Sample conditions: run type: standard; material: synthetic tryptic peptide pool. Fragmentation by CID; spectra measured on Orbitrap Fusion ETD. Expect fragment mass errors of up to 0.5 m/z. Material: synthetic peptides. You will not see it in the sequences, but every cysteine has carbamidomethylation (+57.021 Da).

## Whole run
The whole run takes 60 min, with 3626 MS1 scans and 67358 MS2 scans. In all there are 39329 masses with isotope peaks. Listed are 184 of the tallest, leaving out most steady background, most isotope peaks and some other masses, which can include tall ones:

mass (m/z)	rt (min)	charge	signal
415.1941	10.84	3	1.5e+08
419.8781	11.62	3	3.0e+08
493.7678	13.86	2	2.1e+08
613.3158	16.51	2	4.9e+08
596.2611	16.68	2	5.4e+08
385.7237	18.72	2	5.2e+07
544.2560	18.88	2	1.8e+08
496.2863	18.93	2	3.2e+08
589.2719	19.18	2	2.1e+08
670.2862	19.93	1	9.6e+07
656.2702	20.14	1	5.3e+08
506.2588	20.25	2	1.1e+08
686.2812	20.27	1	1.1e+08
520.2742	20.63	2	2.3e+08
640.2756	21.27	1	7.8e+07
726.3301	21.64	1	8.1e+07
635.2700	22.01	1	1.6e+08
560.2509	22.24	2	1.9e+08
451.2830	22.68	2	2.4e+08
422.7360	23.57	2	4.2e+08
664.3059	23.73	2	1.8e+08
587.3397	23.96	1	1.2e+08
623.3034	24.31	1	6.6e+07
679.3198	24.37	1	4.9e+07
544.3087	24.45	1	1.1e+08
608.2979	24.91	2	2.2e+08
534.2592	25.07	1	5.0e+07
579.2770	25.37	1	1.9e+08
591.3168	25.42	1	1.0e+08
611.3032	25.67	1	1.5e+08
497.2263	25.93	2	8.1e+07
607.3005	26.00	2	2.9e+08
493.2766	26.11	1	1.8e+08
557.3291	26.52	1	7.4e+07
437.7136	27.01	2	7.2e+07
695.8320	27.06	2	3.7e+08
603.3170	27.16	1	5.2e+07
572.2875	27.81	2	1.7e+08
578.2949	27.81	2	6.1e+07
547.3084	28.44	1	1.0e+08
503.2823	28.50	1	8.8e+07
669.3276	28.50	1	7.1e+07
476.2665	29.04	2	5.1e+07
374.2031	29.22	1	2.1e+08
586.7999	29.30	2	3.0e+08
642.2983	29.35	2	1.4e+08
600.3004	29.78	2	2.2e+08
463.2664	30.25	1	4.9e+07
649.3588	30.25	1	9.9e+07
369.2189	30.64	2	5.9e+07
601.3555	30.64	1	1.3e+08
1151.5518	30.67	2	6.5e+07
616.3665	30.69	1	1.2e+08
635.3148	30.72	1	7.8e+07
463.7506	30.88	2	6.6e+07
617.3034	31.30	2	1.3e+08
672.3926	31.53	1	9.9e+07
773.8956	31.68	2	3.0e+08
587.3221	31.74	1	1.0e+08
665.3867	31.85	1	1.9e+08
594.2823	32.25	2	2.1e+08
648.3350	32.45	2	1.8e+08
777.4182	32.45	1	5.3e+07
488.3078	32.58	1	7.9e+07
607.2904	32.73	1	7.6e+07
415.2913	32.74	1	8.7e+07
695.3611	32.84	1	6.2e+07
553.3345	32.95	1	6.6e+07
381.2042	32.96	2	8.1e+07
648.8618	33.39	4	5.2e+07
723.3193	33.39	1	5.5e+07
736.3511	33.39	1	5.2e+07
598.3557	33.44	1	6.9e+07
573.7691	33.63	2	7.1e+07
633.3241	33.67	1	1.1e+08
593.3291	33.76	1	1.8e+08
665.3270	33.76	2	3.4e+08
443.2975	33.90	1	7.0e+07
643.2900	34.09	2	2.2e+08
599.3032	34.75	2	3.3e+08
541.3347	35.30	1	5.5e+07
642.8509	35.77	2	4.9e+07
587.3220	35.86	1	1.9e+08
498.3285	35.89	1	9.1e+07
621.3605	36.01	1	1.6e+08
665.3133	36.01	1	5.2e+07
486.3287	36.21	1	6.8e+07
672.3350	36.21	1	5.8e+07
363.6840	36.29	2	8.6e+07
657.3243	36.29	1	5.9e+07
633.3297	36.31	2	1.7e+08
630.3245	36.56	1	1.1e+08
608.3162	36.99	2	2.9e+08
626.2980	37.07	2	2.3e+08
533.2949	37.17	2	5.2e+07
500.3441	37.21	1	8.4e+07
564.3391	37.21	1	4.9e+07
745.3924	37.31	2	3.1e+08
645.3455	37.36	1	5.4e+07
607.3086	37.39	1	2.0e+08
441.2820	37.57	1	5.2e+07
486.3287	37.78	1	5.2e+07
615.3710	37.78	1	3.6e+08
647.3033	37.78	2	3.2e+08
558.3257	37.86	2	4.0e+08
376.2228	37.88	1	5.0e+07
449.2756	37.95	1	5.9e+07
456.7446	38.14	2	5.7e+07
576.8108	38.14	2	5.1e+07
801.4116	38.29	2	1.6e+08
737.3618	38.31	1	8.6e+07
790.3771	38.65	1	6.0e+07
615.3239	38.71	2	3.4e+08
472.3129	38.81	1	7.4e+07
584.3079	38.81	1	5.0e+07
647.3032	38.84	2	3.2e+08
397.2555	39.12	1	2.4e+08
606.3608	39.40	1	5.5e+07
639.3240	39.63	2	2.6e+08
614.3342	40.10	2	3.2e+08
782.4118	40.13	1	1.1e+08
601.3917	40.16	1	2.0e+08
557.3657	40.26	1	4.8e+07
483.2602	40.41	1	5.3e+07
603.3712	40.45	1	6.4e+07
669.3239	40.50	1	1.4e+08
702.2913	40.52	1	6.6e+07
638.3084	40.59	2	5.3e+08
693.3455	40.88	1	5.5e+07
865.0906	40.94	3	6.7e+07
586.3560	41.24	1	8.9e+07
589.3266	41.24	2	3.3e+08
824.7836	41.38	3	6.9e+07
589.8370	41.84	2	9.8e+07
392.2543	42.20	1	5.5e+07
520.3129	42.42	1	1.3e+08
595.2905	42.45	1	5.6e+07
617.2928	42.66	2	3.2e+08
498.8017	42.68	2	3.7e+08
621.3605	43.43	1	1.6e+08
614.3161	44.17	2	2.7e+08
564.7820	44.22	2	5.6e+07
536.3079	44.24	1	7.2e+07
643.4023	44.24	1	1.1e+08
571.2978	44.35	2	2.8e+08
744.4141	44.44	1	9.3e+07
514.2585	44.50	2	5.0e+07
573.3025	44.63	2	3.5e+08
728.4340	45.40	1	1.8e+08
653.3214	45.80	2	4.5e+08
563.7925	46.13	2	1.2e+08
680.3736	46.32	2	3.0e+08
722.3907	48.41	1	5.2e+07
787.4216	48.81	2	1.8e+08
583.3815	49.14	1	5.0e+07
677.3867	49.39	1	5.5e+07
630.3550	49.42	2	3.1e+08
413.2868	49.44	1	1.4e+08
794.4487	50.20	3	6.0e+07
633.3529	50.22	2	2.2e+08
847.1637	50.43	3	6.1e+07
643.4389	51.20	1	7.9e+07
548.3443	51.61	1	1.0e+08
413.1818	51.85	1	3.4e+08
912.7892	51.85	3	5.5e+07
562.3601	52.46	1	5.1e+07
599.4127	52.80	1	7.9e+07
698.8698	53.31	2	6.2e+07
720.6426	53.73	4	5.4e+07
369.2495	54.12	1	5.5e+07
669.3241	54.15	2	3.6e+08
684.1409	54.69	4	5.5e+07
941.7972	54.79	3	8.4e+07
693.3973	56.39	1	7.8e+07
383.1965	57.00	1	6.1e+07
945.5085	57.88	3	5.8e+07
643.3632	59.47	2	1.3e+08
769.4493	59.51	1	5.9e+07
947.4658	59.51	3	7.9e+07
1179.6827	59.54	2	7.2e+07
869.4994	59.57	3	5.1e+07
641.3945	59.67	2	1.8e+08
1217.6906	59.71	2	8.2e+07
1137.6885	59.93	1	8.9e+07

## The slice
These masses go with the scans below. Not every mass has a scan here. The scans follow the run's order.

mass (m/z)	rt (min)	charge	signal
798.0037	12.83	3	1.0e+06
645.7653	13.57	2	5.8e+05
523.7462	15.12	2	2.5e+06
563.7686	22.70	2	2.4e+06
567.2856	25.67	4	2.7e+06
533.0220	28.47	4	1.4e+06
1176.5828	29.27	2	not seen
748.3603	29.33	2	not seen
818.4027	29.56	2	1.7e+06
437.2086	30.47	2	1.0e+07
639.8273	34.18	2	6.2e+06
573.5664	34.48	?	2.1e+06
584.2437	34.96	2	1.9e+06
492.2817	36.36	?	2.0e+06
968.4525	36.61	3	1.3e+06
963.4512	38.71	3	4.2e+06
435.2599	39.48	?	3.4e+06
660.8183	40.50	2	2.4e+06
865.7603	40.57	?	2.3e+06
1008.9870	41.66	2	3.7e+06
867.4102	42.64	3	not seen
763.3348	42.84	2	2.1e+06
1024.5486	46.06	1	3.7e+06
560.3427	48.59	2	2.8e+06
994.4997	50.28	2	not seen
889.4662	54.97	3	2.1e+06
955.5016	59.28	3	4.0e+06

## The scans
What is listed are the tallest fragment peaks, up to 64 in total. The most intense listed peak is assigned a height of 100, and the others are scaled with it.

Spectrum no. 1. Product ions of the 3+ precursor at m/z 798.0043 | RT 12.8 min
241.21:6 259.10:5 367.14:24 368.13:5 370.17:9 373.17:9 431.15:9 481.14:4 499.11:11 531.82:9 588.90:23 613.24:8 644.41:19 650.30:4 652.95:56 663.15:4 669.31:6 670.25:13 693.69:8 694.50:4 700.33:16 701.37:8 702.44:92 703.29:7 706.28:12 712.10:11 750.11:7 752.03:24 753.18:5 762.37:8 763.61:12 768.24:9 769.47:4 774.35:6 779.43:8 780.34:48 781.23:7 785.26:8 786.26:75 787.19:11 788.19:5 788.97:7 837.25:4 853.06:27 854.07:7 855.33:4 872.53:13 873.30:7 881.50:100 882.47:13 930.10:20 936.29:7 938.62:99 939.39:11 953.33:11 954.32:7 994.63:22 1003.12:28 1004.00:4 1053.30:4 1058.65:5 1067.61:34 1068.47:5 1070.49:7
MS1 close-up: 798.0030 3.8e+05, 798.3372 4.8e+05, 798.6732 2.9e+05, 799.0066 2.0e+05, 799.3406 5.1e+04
Top hit: EEEENGDSVVQNNNTSQM(+15.99)SHK, 99%
Matched peaks: 881.50 = y16^2+; 938.62 = y17^2+; 702.44 = y12^2+; 786.26 = b7-17 or y14-18^2+; 652.95 = y11^2+; 1067.61 = y19^2+; 1003.12 = y18^2+; 853.06 = y15^2+; 367.14 = y6^2+; 752.03 = y13^2+; 588.90 = y10^2+; 670.25 = b6-18; 499.11 = b4-18; 712.10 = y19^3+; 531.82 = y9^2+; 370.17 = b3-18; 785.26 = b7-18; 613.24 = b5-18; 1070.49 = b10-18; 259.10 = b2

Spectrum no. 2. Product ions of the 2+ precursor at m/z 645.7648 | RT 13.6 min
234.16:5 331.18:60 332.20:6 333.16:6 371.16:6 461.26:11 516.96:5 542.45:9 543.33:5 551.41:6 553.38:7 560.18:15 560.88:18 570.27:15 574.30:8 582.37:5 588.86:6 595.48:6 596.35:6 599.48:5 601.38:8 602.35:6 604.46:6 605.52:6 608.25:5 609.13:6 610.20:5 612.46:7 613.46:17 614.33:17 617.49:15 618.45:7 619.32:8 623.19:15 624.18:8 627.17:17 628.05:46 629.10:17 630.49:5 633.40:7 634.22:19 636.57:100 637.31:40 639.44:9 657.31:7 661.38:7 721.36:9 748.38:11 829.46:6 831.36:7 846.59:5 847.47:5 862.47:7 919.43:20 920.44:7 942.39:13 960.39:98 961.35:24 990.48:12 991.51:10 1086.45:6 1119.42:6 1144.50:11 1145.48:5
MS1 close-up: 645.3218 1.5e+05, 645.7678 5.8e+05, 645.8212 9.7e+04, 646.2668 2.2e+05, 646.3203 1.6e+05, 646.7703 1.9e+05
Top hit: GHM(+15.99)DLSSSEPSQ, 99%
Matched peaks: 636.57 = precursor-18^2+; 960.39 = b9; 331.18 = y3; 961.35 = b9 iso1; 634.22 = y6; 617.49 = y11^2+; 570.27 = b5; 942.39 = b9-18; 1144.50 = b11; 721.36 = y7; 657.31 = b6; 831.36 = b8; 234.16 = y2; 1145.48 = b11 iso1

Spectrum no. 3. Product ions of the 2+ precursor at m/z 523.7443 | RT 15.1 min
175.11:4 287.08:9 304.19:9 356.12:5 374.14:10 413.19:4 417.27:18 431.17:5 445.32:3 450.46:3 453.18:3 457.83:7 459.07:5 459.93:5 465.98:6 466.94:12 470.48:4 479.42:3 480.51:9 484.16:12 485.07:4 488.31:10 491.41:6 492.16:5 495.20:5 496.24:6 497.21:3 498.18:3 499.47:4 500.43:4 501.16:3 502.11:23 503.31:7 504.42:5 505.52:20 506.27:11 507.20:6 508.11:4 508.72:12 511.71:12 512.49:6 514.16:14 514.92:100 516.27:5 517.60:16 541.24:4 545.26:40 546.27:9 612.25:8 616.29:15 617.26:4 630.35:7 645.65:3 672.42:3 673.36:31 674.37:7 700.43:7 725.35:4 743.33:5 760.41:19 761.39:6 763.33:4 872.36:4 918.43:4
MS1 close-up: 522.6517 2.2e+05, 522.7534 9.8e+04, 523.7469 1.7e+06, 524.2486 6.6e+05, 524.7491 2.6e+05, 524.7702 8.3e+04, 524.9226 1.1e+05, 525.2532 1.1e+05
Top hit: GGGDSGAGALER, 99%
Matched peaks: 514.92 = precursor-18^2+; 545.26 = y5; 673.36 = y7; 502.11 = b7; 760.41 = y8; 417.27 = y3; 616.29 = y6; 484.16 = b7-18; 466.94 = y10^2+; 488.31 = y4; 374.14 = b5; 287.08 = b4; 304.19 = y2; 546.27 = y5 iso1; 612.25 = b9-18; 503.31 = b7 iso1; 630.35 = b9; 674.37 = y7 iso1; 761.39 = y8 iso1; 356.12 = b5-18; 431.17 = b6; 495.20 = y11^2+; 413.19 = b6-18; 485.07 = b7-18 iso1; 872.36 = b11; 725.35 = b10-18; 617.26 = y6 iso1; 175.11 = y1; 541.24 = b8-18

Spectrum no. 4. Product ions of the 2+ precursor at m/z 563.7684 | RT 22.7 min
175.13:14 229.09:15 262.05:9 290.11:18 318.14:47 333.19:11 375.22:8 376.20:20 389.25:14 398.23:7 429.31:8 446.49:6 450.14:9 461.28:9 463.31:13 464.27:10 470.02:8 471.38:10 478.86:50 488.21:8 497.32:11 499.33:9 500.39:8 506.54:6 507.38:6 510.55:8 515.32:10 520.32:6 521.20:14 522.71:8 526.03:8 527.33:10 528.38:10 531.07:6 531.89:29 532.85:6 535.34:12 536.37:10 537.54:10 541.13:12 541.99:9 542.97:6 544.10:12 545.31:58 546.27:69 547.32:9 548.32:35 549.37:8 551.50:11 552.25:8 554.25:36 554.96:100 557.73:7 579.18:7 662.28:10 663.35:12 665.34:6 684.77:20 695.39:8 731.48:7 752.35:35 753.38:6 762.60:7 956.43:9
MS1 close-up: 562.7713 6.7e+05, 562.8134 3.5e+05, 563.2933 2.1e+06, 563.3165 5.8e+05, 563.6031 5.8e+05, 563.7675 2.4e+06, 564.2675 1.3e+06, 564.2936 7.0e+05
Top hit: GLGM(+15.99)GFSQASR, 99%
Matched peaks: 554.96 = precursor-18^2+; 478.86 = y9^2+; 752.35 = y7; 548.32 = y5; 175.13 = y1; 535.34 = y10^2+; 333.19 = y3; 956.43 = y9; 461.28 = y4; 262.05 = y2; 549.37 = y5 iso1; 695.39 = y6; 375.22 = b4; 579.18 = b6; 753.38 = y7 iso1

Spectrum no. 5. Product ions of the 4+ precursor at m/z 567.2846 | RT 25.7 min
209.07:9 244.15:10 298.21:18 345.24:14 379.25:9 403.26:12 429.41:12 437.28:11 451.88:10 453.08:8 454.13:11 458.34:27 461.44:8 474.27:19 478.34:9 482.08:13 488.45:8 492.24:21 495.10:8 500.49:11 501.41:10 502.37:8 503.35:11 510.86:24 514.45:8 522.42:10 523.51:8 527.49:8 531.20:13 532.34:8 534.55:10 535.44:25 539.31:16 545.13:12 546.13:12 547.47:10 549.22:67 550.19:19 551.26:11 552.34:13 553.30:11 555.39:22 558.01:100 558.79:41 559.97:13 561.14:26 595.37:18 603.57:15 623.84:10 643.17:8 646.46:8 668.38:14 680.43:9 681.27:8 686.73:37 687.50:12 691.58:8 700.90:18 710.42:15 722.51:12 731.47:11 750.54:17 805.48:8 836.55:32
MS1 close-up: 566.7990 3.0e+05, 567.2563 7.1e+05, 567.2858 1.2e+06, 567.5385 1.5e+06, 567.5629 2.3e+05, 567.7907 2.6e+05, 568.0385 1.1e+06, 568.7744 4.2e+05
Top hit: HAGGCANVVDHQGASPLHLAVR, 99%
Matched peaks: 558.01 = b17^3+; 686.73 = y20^3+; 836.55 = b17^2+; 458.34 = y4; 700.90 = y13^2+; 595.37 = y5; 750.54 = y14^2+; 668.38 = b7; 345.24 = y3; 731.47 = b15^2+; 623.84 = b12^2+; 209.07 = b2; 691.58 = y6-17; 805.48 = y7

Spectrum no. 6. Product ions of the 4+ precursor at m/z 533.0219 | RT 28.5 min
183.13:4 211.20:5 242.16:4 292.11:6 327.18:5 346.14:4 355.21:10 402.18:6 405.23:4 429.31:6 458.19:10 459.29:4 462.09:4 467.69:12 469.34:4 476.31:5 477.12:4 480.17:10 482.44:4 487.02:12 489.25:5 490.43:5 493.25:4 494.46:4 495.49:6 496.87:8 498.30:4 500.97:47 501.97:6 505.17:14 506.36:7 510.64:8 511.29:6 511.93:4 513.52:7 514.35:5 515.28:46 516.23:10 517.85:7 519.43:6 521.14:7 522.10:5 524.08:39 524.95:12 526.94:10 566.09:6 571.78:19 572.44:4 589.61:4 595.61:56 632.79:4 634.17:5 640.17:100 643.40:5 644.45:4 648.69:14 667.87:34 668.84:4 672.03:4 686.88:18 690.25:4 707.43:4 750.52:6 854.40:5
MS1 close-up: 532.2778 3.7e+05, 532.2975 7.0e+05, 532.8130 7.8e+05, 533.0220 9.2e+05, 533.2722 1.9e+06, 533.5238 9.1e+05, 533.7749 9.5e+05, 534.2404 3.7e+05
Relative to scan 5, this peptide measures about 137.05 Da lighter. The peaks in common include that scan's y4, y14^2+ and y20^3+.
Top hit: AGGCANVVDHQGASPLHLAVR, 95%
Matched peaks: 595.61 = y5 or y17^3+; 500.97 = y14^3+; 667.87 = y19^3+; 571.78 = y16^3+; 686.88 = y20^3+; 648.69 = y18^3+; 467.69 = y13^3+; 458.19 = y4; 355.21 = y6^2+; 750.52 = y14^2+; 459.29 = y4 iso1; 346.14 = b4

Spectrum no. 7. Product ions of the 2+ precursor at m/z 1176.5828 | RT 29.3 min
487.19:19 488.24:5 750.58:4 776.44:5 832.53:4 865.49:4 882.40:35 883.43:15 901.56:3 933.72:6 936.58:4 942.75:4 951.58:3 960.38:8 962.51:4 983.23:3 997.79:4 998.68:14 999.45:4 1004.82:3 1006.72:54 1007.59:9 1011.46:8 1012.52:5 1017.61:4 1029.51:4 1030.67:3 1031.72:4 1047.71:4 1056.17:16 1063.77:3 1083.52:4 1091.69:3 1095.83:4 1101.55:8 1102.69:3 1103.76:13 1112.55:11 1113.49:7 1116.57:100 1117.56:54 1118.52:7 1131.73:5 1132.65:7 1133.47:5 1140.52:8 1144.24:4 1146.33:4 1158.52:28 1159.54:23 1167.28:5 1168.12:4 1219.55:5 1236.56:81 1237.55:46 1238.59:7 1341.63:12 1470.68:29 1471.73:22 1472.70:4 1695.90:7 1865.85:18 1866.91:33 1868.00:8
Top hit: AAVVPQEHQGVPQEPQGLPDQQ, 99%
Matched peaks: 1116.57 = b11; 1236.56 = y11; 1006.72 = y18^2+; 1117.56 = b11 iso1; 1237.55 = y11 iso1; 882.40 = y8; 1470.68 = b14; 1471.73 = b14 iso1; 487.19 = y4; 1865.85 = b18; 1056.17 = y19^2+; 883.43 = y8 iso1; 1103.76 = b21^2+; 1341.63 = b13; 1011.46 = y9; 960.38 = b9; 1695.90 = b16; 1219.55 = y11-17; 488.24 = y4 iso1; 1012.52 = y9 iso1; 1017.61 = b10; 832.53 = b8

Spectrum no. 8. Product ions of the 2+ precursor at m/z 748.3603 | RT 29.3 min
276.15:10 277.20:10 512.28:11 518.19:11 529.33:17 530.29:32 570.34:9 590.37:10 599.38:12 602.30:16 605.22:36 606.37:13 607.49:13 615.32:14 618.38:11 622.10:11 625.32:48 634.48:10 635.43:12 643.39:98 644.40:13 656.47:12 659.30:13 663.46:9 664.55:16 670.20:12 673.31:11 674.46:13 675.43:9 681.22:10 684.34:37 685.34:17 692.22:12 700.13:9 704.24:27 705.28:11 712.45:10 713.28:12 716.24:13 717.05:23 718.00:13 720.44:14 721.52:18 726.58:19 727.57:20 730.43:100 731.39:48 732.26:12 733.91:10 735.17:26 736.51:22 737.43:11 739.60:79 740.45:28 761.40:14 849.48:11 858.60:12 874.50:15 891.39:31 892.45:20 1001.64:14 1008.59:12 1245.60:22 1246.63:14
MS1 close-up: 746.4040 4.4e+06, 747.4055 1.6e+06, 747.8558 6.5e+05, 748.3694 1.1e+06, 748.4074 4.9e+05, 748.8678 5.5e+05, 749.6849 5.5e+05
Top hit: HIENQLGVSFQSH, 90%
Matched peaks: 739.60 = precursor-18^2+; 605.22 = y5; 891.39 = b8; 704.24 = y6; 735.17 = b6; 1245.60 = y11; 892.45 = b8 iso1; 874.50 = y8; 1246.63 = y11 iso1; 761.40 = y7; 606.37 = y5 iso1; 518.19 = y4; 705.28 = y6 iso1; 622.10 = b5

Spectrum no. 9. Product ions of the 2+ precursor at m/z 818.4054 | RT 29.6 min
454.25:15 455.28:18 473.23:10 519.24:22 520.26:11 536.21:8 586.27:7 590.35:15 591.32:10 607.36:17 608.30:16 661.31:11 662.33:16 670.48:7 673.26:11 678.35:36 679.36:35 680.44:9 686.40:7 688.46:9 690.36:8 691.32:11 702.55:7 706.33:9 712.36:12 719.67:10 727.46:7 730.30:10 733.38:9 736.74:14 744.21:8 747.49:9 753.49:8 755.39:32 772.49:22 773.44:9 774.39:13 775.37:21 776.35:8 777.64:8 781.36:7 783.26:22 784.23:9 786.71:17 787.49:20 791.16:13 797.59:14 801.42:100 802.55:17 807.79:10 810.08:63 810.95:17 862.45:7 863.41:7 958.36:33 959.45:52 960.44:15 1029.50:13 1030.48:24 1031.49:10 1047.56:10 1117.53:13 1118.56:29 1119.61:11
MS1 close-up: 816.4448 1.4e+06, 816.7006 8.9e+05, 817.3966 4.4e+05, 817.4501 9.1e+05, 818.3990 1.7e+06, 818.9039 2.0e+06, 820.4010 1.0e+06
Top hit: QGPNPLAPSPSAPSTSAG, 85%
Matched peaks: 959.45 = b10; 678.35 = b7; 958.36 = y11; 519.24 = y6; 775.37 = b8; 607.36 = b6; 960.44 = b10 iso1; 590.35 = y7 or b6-17; 1117.53 = b12; 774.39 = y9; 1029.50 = y12; 661.31 = b7-17; 747.49 = a8; 776.35 = b8 iso1; 862.45 = b9

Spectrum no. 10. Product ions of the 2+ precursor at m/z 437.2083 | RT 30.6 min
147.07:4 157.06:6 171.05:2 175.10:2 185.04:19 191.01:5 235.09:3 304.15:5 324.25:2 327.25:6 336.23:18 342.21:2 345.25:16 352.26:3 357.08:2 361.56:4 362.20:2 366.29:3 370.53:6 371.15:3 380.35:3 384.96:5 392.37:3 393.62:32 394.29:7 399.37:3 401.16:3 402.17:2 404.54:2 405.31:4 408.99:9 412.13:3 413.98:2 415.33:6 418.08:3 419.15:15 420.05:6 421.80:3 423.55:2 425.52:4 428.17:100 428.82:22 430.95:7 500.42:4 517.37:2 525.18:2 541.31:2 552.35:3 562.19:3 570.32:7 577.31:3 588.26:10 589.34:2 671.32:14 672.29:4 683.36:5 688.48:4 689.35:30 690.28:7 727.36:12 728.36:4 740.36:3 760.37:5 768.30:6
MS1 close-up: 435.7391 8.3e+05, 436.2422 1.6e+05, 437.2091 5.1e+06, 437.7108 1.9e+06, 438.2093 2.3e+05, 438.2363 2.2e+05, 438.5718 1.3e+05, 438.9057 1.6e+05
Top hit: SPTFHLGD, 99%
Matched peaks: 428.17 = precursor-18^2+; 393.62 = y7^2+; 689.35 = y6; 185.04 = b2; 336.23 = y6-18^2+; 345.25 = y6^2+; 671.32 = y6-18; 588.26 = y5; 690.28 = y6 iso1; 157.06 = a2; 304.15 = y3; 191.01 = y2; 683.36 = b6; 672.29 = y6-18 iso1; 740.36 = b7; 589.34 = y5 iso1

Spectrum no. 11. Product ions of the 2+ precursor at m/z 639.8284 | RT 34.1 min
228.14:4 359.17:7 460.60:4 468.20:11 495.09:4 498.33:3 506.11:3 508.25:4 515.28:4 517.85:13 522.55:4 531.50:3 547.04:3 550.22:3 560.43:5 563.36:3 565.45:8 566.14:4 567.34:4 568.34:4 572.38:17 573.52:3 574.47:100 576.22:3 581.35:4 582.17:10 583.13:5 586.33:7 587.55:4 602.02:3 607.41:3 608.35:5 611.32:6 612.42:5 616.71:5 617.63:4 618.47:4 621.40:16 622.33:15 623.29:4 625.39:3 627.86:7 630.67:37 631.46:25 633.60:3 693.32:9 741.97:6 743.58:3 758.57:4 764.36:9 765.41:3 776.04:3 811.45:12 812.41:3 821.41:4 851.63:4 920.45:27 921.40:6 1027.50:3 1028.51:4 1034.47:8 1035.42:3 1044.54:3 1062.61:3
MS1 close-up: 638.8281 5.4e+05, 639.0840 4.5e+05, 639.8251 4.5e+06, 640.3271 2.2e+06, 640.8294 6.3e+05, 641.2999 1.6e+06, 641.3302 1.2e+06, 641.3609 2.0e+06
Top hit: NHSEPQAGVNLL, 99%
Matched peaks: 574.47 = b11^2+; 630.67 = precursor-18^2+; 920.45 = b9; 517.85 = b10^2+; 811.45 = y8; 468.20 = b4; 764.36 = b7; 693.32 = b6; 565.45 = b5 or b11-18^2+; 1034.47 = b10; 359.17 = y3; 586.33 = y6; 921.40 = b9 iso1; 515.28 = y5; 821.41 = b8; 1027.50 = y10; 765.41 = b7 iso1; 1035.42 = b10 iso1; 812.41 = y8 iso1; 498.33 = y5-17

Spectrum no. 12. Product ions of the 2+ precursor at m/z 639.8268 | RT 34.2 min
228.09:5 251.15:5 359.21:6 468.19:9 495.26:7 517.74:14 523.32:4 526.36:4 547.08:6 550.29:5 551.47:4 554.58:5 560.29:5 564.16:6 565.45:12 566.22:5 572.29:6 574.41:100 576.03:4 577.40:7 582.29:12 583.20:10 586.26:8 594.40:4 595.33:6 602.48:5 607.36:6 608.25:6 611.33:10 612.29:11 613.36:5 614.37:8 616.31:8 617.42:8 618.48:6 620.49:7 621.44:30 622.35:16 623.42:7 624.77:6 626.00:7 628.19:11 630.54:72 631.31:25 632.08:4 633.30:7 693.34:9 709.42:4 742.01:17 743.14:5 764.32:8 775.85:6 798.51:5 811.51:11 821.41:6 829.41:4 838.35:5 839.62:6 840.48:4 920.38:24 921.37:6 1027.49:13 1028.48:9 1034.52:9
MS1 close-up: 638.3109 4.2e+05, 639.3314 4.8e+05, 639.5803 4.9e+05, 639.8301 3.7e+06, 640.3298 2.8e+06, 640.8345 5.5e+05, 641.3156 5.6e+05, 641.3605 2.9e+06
Same precursor as scan 11 and at about the same time. Recurring here: that scan's b9, b10, b10^2+, b11^2+, y3, y6, y8 and y10.
Top hit: NHSEPQAGVNLL, 99%
Matched peaks: 574.41 = b11^2+; 630.54 = precursor-18^2+; 920.38 = b9; 517.74 = b10^2+; 1027.49 = y10; 565.45 = b5 or b11-18^2+; 811.51 = y8; 1034.52 = b10; 1028.48 = y10 iso1; 468.19 = b4; 693.34 = b6; 764.32 = b7; 586.26 = y6; 921.37 = b9 iso1; 359.21 = y3; 821.41 = b8; 547.08 = b5-18

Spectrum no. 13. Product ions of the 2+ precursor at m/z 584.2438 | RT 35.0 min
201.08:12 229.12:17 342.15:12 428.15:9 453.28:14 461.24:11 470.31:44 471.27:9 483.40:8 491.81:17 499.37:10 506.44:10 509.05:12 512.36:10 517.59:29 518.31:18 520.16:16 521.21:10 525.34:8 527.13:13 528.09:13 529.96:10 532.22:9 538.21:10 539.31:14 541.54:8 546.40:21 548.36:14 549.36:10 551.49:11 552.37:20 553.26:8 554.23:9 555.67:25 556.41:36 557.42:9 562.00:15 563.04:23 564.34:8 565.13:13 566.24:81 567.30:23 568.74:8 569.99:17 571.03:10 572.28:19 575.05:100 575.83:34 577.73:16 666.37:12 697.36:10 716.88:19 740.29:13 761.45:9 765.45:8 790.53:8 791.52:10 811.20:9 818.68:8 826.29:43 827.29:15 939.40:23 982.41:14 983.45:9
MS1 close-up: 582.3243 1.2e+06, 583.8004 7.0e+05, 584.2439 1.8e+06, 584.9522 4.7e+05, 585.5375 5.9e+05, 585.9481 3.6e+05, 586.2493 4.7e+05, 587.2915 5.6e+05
Top hit: DLICTHFM(+15.99)D, 99%
Matched peaks: 575.05 = precursor-18^2+; 470.31 = y7^2+; 826.29 = y6; 939.40 = y7; 229.12 = b2; 827.29 = y6 iso1; 565.13 = y4; 740.29 = b6; 666.37 = y5; 201.08 = a2; 342.15 = b3; 428.15 = y3

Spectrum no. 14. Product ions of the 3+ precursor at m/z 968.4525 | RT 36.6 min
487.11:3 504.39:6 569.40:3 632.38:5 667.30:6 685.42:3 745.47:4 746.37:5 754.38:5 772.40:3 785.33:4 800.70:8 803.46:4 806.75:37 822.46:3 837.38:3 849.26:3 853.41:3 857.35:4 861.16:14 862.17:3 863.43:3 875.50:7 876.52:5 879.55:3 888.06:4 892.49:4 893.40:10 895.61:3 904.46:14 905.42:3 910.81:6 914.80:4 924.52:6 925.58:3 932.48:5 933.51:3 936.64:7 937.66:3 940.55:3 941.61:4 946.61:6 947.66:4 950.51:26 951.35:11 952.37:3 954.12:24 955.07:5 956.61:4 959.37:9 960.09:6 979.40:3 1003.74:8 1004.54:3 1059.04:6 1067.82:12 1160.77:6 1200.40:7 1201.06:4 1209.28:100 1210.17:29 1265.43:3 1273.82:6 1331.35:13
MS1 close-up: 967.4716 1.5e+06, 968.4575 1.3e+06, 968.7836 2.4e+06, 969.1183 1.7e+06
Top hit: ELDEPGEQVSVHTGEQEM(+15.99)FLQETVR, 98%
Matched peaks: 1209.28 = y21^2+; 806.75 = y21^3+; 954.12 = y16^2+; 861.16 = y14^2+; 1331.35 = y23^2+; 1067.82 = y18^2+; 1003.74 = y17^2+; 1273.82 = y22^2+; 1160.77 = y20^2+; 504.39 = y4; 632.38 = y5; 892.49 = y7; 745.47 = y6; 487.11 = b4; 979.40 = b9-18

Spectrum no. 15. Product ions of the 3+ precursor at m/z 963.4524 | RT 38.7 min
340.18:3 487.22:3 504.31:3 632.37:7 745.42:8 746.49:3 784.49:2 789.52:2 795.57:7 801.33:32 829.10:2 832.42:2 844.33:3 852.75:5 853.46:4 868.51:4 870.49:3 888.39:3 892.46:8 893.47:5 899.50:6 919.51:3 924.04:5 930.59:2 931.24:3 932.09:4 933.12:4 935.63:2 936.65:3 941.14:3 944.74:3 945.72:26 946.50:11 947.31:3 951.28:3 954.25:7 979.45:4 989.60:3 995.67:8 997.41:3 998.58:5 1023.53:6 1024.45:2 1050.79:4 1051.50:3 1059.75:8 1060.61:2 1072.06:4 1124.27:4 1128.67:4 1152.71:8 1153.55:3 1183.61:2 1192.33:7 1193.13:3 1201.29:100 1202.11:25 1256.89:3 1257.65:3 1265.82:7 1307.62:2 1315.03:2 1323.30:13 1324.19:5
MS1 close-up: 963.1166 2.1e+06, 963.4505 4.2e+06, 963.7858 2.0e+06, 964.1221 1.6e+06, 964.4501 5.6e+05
Top hit: ELDEPGEQVSVHTGEQEMFLQETVR as its M+1 isotope, 99%
Matched peaks: 1201.29 = y21^2+; 801.33 = y21^3+; 945.72 = y16^2+; 1323.30 = y23^2+; 1152.71 = y20^2+ or y9; 995.67 = y17^2+; 892.46 = y7; 745.42 = y6; 632.37 = y5; 1023.53 = y8; 998.58 = b18^2+; 979.45 = b9-18; 1128.67 = b20^2+; 1072.06 = b19^2+; 868.51 = b16^2+; 504.31 = y4; 746.49 = y6 iso1; 997.41 = b9; 340.18 = b3-18; 1307.62 = b23^2+; 1024.45 = y8 iso1; 784.49 = y13^2+

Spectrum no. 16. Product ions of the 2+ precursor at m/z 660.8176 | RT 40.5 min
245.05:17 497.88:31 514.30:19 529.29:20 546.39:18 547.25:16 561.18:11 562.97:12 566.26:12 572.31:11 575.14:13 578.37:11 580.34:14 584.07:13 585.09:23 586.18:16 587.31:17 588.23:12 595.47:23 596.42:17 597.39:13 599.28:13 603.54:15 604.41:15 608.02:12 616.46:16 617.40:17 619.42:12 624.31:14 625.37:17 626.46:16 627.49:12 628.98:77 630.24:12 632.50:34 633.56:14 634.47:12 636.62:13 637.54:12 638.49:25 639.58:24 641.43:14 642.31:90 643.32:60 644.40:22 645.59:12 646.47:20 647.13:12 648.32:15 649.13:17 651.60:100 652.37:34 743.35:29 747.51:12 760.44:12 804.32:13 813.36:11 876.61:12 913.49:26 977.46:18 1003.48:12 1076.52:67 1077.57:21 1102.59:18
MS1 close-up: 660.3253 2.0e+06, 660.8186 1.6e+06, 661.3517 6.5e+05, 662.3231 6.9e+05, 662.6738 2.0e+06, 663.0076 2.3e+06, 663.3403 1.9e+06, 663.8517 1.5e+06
Top hit: PM(+15.99)YGLYEYLR, 75%
Matched peaks: 651.60 = precursor-18^2+; 1076.52 = y8; 743.35 = y5; 913.49 = y7; 1077.57 = y8 iso1; 245.05 = b2; 580.34 = y4; 578.37 = b5

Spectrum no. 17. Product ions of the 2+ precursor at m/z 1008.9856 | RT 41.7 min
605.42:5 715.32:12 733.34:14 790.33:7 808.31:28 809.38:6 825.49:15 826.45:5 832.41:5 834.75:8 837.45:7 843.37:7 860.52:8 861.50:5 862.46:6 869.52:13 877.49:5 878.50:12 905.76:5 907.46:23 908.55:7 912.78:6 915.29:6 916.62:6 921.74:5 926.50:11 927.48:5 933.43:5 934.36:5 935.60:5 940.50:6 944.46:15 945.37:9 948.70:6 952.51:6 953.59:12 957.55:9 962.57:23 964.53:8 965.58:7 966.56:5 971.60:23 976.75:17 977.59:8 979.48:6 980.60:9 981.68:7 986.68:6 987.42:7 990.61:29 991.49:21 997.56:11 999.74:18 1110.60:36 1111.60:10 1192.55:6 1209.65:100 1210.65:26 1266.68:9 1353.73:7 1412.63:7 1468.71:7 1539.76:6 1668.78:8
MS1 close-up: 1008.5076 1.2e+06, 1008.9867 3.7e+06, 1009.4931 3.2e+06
Top hit: APLHSVGYTALVGSDAESWG, 99%
Matched peaks: 1209.65 = b12; 1110.60 = b11; 808.31 = y8; 1210.65 = b12 iso1; 971.60 = b19^2+; 907.46 = y9; 825.49 = b8; 733.34 = y7-18; 878.50 = b18^2+; 926.50 = b9; 997.56 = b10; 1111.60 = b11 iso1; 1266.68 = b13; 1668.78 = b17; 964.53 = y19-18^2+; 1353.73 = b14; 1468.71 = b15; 790.33 = y8-18; 1412.63 = y14; 1539.76 = b16; 809.38 = y8 iso1; 979.48 = b10-18; 1192.55 = y12; 826.45 = b8 iso1; 605.42 = b6; 927.48 = b9 iso1

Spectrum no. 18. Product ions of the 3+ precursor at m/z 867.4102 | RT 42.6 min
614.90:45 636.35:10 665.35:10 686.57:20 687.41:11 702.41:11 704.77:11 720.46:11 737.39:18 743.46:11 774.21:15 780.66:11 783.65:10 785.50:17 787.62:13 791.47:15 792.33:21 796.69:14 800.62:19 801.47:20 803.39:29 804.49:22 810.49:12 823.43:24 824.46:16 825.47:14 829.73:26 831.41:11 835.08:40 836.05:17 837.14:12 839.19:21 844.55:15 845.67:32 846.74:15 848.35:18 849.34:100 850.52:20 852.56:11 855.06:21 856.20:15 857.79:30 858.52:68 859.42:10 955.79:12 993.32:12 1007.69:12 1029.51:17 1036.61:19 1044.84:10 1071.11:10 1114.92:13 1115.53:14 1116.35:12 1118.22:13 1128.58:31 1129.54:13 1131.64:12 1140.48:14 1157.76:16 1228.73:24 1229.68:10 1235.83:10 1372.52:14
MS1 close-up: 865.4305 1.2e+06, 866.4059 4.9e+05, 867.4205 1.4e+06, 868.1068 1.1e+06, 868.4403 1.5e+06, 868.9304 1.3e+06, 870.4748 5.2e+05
Top hit: DIHFDDDEHFTPPTSDTGISLLK, 99%
Matched peaks: 858.52 = b7; 614.90 = y12^2+; 1228.73 = y12; 1372.52 = b11; 1118.22 = y20^2+; 1131.64 = y11; 743.46 = b6 or b20^3+; 636.35 = b10^2+; 1229.68 = y12 iso1; 1071.11 = b19^2+; 859.42 = b7 iso1; 665.35 = y13^2+

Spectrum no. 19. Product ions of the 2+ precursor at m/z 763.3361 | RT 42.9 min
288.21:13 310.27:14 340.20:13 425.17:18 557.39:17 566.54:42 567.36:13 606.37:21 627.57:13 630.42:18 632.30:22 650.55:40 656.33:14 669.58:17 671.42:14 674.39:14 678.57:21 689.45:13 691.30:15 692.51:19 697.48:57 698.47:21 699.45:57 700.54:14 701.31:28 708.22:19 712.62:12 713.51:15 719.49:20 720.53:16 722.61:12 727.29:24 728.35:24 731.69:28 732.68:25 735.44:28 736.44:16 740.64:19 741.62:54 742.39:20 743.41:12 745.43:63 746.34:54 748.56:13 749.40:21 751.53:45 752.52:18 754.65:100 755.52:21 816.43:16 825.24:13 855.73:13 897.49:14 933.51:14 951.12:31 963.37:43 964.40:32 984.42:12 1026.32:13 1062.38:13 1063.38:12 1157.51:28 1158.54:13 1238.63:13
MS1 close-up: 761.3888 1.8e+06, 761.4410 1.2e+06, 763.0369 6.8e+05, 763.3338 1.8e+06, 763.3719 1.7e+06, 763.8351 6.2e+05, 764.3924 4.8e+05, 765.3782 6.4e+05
Top hit: MTGSSVFDYIHPGD, 99%
Matched peaks: 754.65 = precursor-18^2+; 963.37 = y8; 964.40 = y8 iso1; 701.31 = y6; 425.17 = y4; 816.43 = y7; 288.21 = y3; 825.24 = b8; 1062.38 = y9; 1238.63 = b11

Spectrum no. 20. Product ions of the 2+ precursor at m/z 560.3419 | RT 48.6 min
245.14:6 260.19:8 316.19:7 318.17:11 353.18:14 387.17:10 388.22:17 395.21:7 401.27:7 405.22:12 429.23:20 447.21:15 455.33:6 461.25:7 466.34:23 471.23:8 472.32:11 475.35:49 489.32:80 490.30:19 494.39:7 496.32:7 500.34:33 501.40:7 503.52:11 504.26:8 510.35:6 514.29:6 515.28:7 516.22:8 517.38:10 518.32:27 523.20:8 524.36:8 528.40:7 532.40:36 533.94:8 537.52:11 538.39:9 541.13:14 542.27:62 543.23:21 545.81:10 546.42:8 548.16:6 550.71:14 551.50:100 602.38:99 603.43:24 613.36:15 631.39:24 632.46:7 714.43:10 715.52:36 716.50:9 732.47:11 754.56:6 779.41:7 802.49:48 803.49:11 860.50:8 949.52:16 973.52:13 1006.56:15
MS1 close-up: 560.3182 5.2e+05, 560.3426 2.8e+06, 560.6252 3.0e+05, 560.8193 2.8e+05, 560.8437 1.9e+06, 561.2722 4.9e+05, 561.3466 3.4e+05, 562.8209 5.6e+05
Top hit: LGFSILTQLK, 99%
Matched peaks: 551.50 = precursor-18^2+; 602.38 = y5; 489.32 = y4; 475.35 = y8^2+; 802.49 = y7; 715.52 = y6; 500.34 = b5-18; 518.32 = b5; 631.39 = b6; 603.43 = y5 iso1; 490.30 = y4 iso1; 388.22 = y3; 949.52 = y8; 1006.56 = y9; 613.36 = b6-18; 973.52 = b9; 405.22 = b4; 732.47 = b7; 318.17 = b3; 803.49 = y7 iso1; 387.17 = b4-18; 714.43 = b7-18; 716.50 = y6 iso1; 860.50 = b8; 260.19 = y2; 471.23 = y4-18; 501.40 = b5-18 iso1; 632.46 = b6 iso1

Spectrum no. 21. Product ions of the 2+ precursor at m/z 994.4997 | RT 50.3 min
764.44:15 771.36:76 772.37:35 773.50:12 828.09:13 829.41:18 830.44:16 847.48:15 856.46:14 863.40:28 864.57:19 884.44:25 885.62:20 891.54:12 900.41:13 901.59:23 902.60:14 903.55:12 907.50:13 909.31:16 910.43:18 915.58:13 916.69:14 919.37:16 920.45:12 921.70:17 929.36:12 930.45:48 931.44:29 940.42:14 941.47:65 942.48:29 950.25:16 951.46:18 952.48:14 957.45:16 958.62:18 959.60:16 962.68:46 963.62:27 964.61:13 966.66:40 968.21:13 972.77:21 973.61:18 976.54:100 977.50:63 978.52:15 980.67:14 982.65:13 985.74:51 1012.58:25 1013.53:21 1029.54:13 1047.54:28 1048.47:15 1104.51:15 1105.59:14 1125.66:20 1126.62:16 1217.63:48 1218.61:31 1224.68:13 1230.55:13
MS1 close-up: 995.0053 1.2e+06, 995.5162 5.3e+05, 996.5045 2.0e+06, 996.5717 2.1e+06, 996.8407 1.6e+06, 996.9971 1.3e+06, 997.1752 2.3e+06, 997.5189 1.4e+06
Top hit: SSDPTEFVLAGLPNLNSAR, 90%
Matched peaks: 976.54 = b9; 771.36 = y7; 941.47 = y9; 977.50 = b9 iso1; 985.74 = precursor-18^2+; 1217.63 = b12; 772.37 = y7 iso1; 1218.61 = b12 iso1; 942.48 = y9 iso1; 1047.54 = b10; 863.40 = b8; 884.44 = y8; 1012.58 = y10; 1125.66 = y11; 864.57 = b8 iso1; 1126.62 = y11 iso1; 1048.47 = b10 iso1; 1104.51 = b11; 1029.54 = b10-18; 1224.68 = y12

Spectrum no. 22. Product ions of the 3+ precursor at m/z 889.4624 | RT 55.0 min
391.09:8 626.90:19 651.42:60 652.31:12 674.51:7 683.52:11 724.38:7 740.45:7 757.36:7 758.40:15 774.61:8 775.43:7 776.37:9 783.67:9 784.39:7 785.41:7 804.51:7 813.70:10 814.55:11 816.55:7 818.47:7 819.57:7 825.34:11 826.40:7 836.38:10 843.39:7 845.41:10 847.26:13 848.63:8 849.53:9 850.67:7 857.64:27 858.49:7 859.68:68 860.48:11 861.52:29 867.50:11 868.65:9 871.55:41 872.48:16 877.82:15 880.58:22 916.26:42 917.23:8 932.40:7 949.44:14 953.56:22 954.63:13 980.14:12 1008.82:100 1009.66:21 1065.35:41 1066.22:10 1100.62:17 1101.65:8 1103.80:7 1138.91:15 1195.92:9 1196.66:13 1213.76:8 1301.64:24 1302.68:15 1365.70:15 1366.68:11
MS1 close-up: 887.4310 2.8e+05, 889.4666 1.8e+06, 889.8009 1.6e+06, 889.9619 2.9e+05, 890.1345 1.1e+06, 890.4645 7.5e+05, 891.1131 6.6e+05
Top hit: CDDFLGQLPNGHVLFPLNLQLGAK, 90%
Matched peaks: 1008.82 = y19^2+; 859.68 = y16^2+; 651.42 = b5; 916.26 = y17^2+; 1065.35 = y20^2+; 857.64 = b15^2+; 953.56 = y9; 1100.62 = y10; 1138.91 = y21^2+; 949.44 = b8; 954.63 = y9 iso1; 980.14 = y18^2+; 652.31 = b5 iso1; 836.38 = b7; 1101.65 = y10 iso1; 1213.76 = y11; 848.63 = b15-18^2+; 391.09 = b3; 932.40 = b8-17

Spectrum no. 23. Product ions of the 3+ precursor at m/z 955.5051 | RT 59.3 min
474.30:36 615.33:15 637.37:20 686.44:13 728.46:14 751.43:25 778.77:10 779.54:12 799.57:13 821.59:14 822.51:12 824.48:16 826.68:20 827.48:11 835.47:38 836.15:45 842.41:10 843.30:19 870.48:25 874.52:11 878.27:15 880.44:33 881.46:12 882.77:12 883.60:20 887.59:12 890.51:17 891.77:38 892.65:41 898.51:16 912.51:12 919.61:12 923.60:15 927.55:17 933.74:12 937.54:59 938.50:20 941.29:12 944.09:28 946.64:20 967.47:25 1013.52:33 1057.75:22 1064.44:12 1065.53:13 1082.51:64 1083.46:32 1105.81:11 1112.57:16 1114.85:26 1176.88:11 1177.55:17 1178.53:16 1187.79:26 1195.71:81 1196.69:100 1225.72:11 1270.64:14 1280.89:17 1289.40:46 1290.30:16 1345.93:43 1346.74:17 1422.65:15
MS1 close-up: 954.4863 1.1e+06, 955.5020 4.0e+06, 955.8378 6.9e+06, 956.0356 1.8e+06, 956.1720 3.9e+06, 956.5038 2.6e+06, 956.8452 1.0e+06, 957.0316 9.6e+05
Top hit: LNHLSPDLPLAVTANLIDSENYWLR, 99%
Matched peaks: 1195.71 = y9; 1082.51 = y8; 1289.40 = b23^2+; 1345.93 = b24^2+; 891.77 = b17^2+; 835.47 = b16^2+; 474.30 = y3; 880.44 = y6; 1083.46 = y8 iso1; 1114.85 = b21^2+; 967.47 = y7; 751.43 = y5; 1057.75 = b20^2+; 826.68 = b16-18^2+; 637.37 = y4; 1177.55 = y9-18; 890.51 = b8; 1422.65 = y11; 1270.64 = b12; 1065.53 = y8-17; 686.44 = b13^2+; 881.46 = y6 iso1; 1105.81 = b21-18^2+

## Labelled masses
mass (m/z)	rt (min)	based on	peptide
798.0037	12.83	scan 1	EEEENGDSVVQNNNTSQM(+15.99)SHK
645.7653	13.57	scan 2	GHM(+15.99)DLSSSEPSQ
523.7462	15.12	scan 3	GGGDSGAGALER
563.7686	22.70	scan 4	GLGM(+15.99)GFSQASR
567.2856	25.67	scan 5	HAGGCANVVDHQGASPLHLAVR
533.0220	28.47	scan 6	AGGCANVVDHQGASPLHLAVR
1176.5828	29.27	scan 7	AAVVPQEHQGVPQEPQGLPDQQ
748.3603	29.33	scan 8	HIENQLGVSFQSH
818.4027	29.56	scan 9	QGPNPLAPSPSAPSTSAG
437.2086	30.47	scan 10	SPTFHLGD
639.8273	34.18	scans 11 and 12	NHSEPQAGVNLL
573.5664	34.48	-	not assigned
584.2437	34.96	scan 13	DLICTHFM(+15.99)D
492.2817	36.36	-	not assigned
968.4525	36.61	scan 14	ELDEPGEQVSVHTGEQEM(+15.99)FLQETVR
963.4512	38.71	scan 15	ELDEPGEQVSVHTGEQEMFLQETVR as its M+1 isotope
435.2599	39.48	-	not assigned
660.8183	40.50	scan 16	PM(+15.99)YGLYEYLR (uncertain)
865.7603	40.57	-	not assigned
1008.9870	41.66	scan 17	APLHSVGYTALVGSDAESWG
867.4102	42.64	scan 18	DIHFDDDEHFTPPTSDTGISLLK
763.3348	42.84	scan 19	MTGSSVFDYIHPGD
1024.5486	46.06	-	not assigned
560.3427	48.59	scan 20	LGFSILTQLK
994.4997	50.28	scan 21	SSDPTEFVLAGLPNLNSAR
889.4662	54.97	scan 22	CDDFLGQLPNGHVLFPLNLQLGAK
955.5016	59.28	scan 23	LNHLSPDLPLAVTANLIDSENYWLR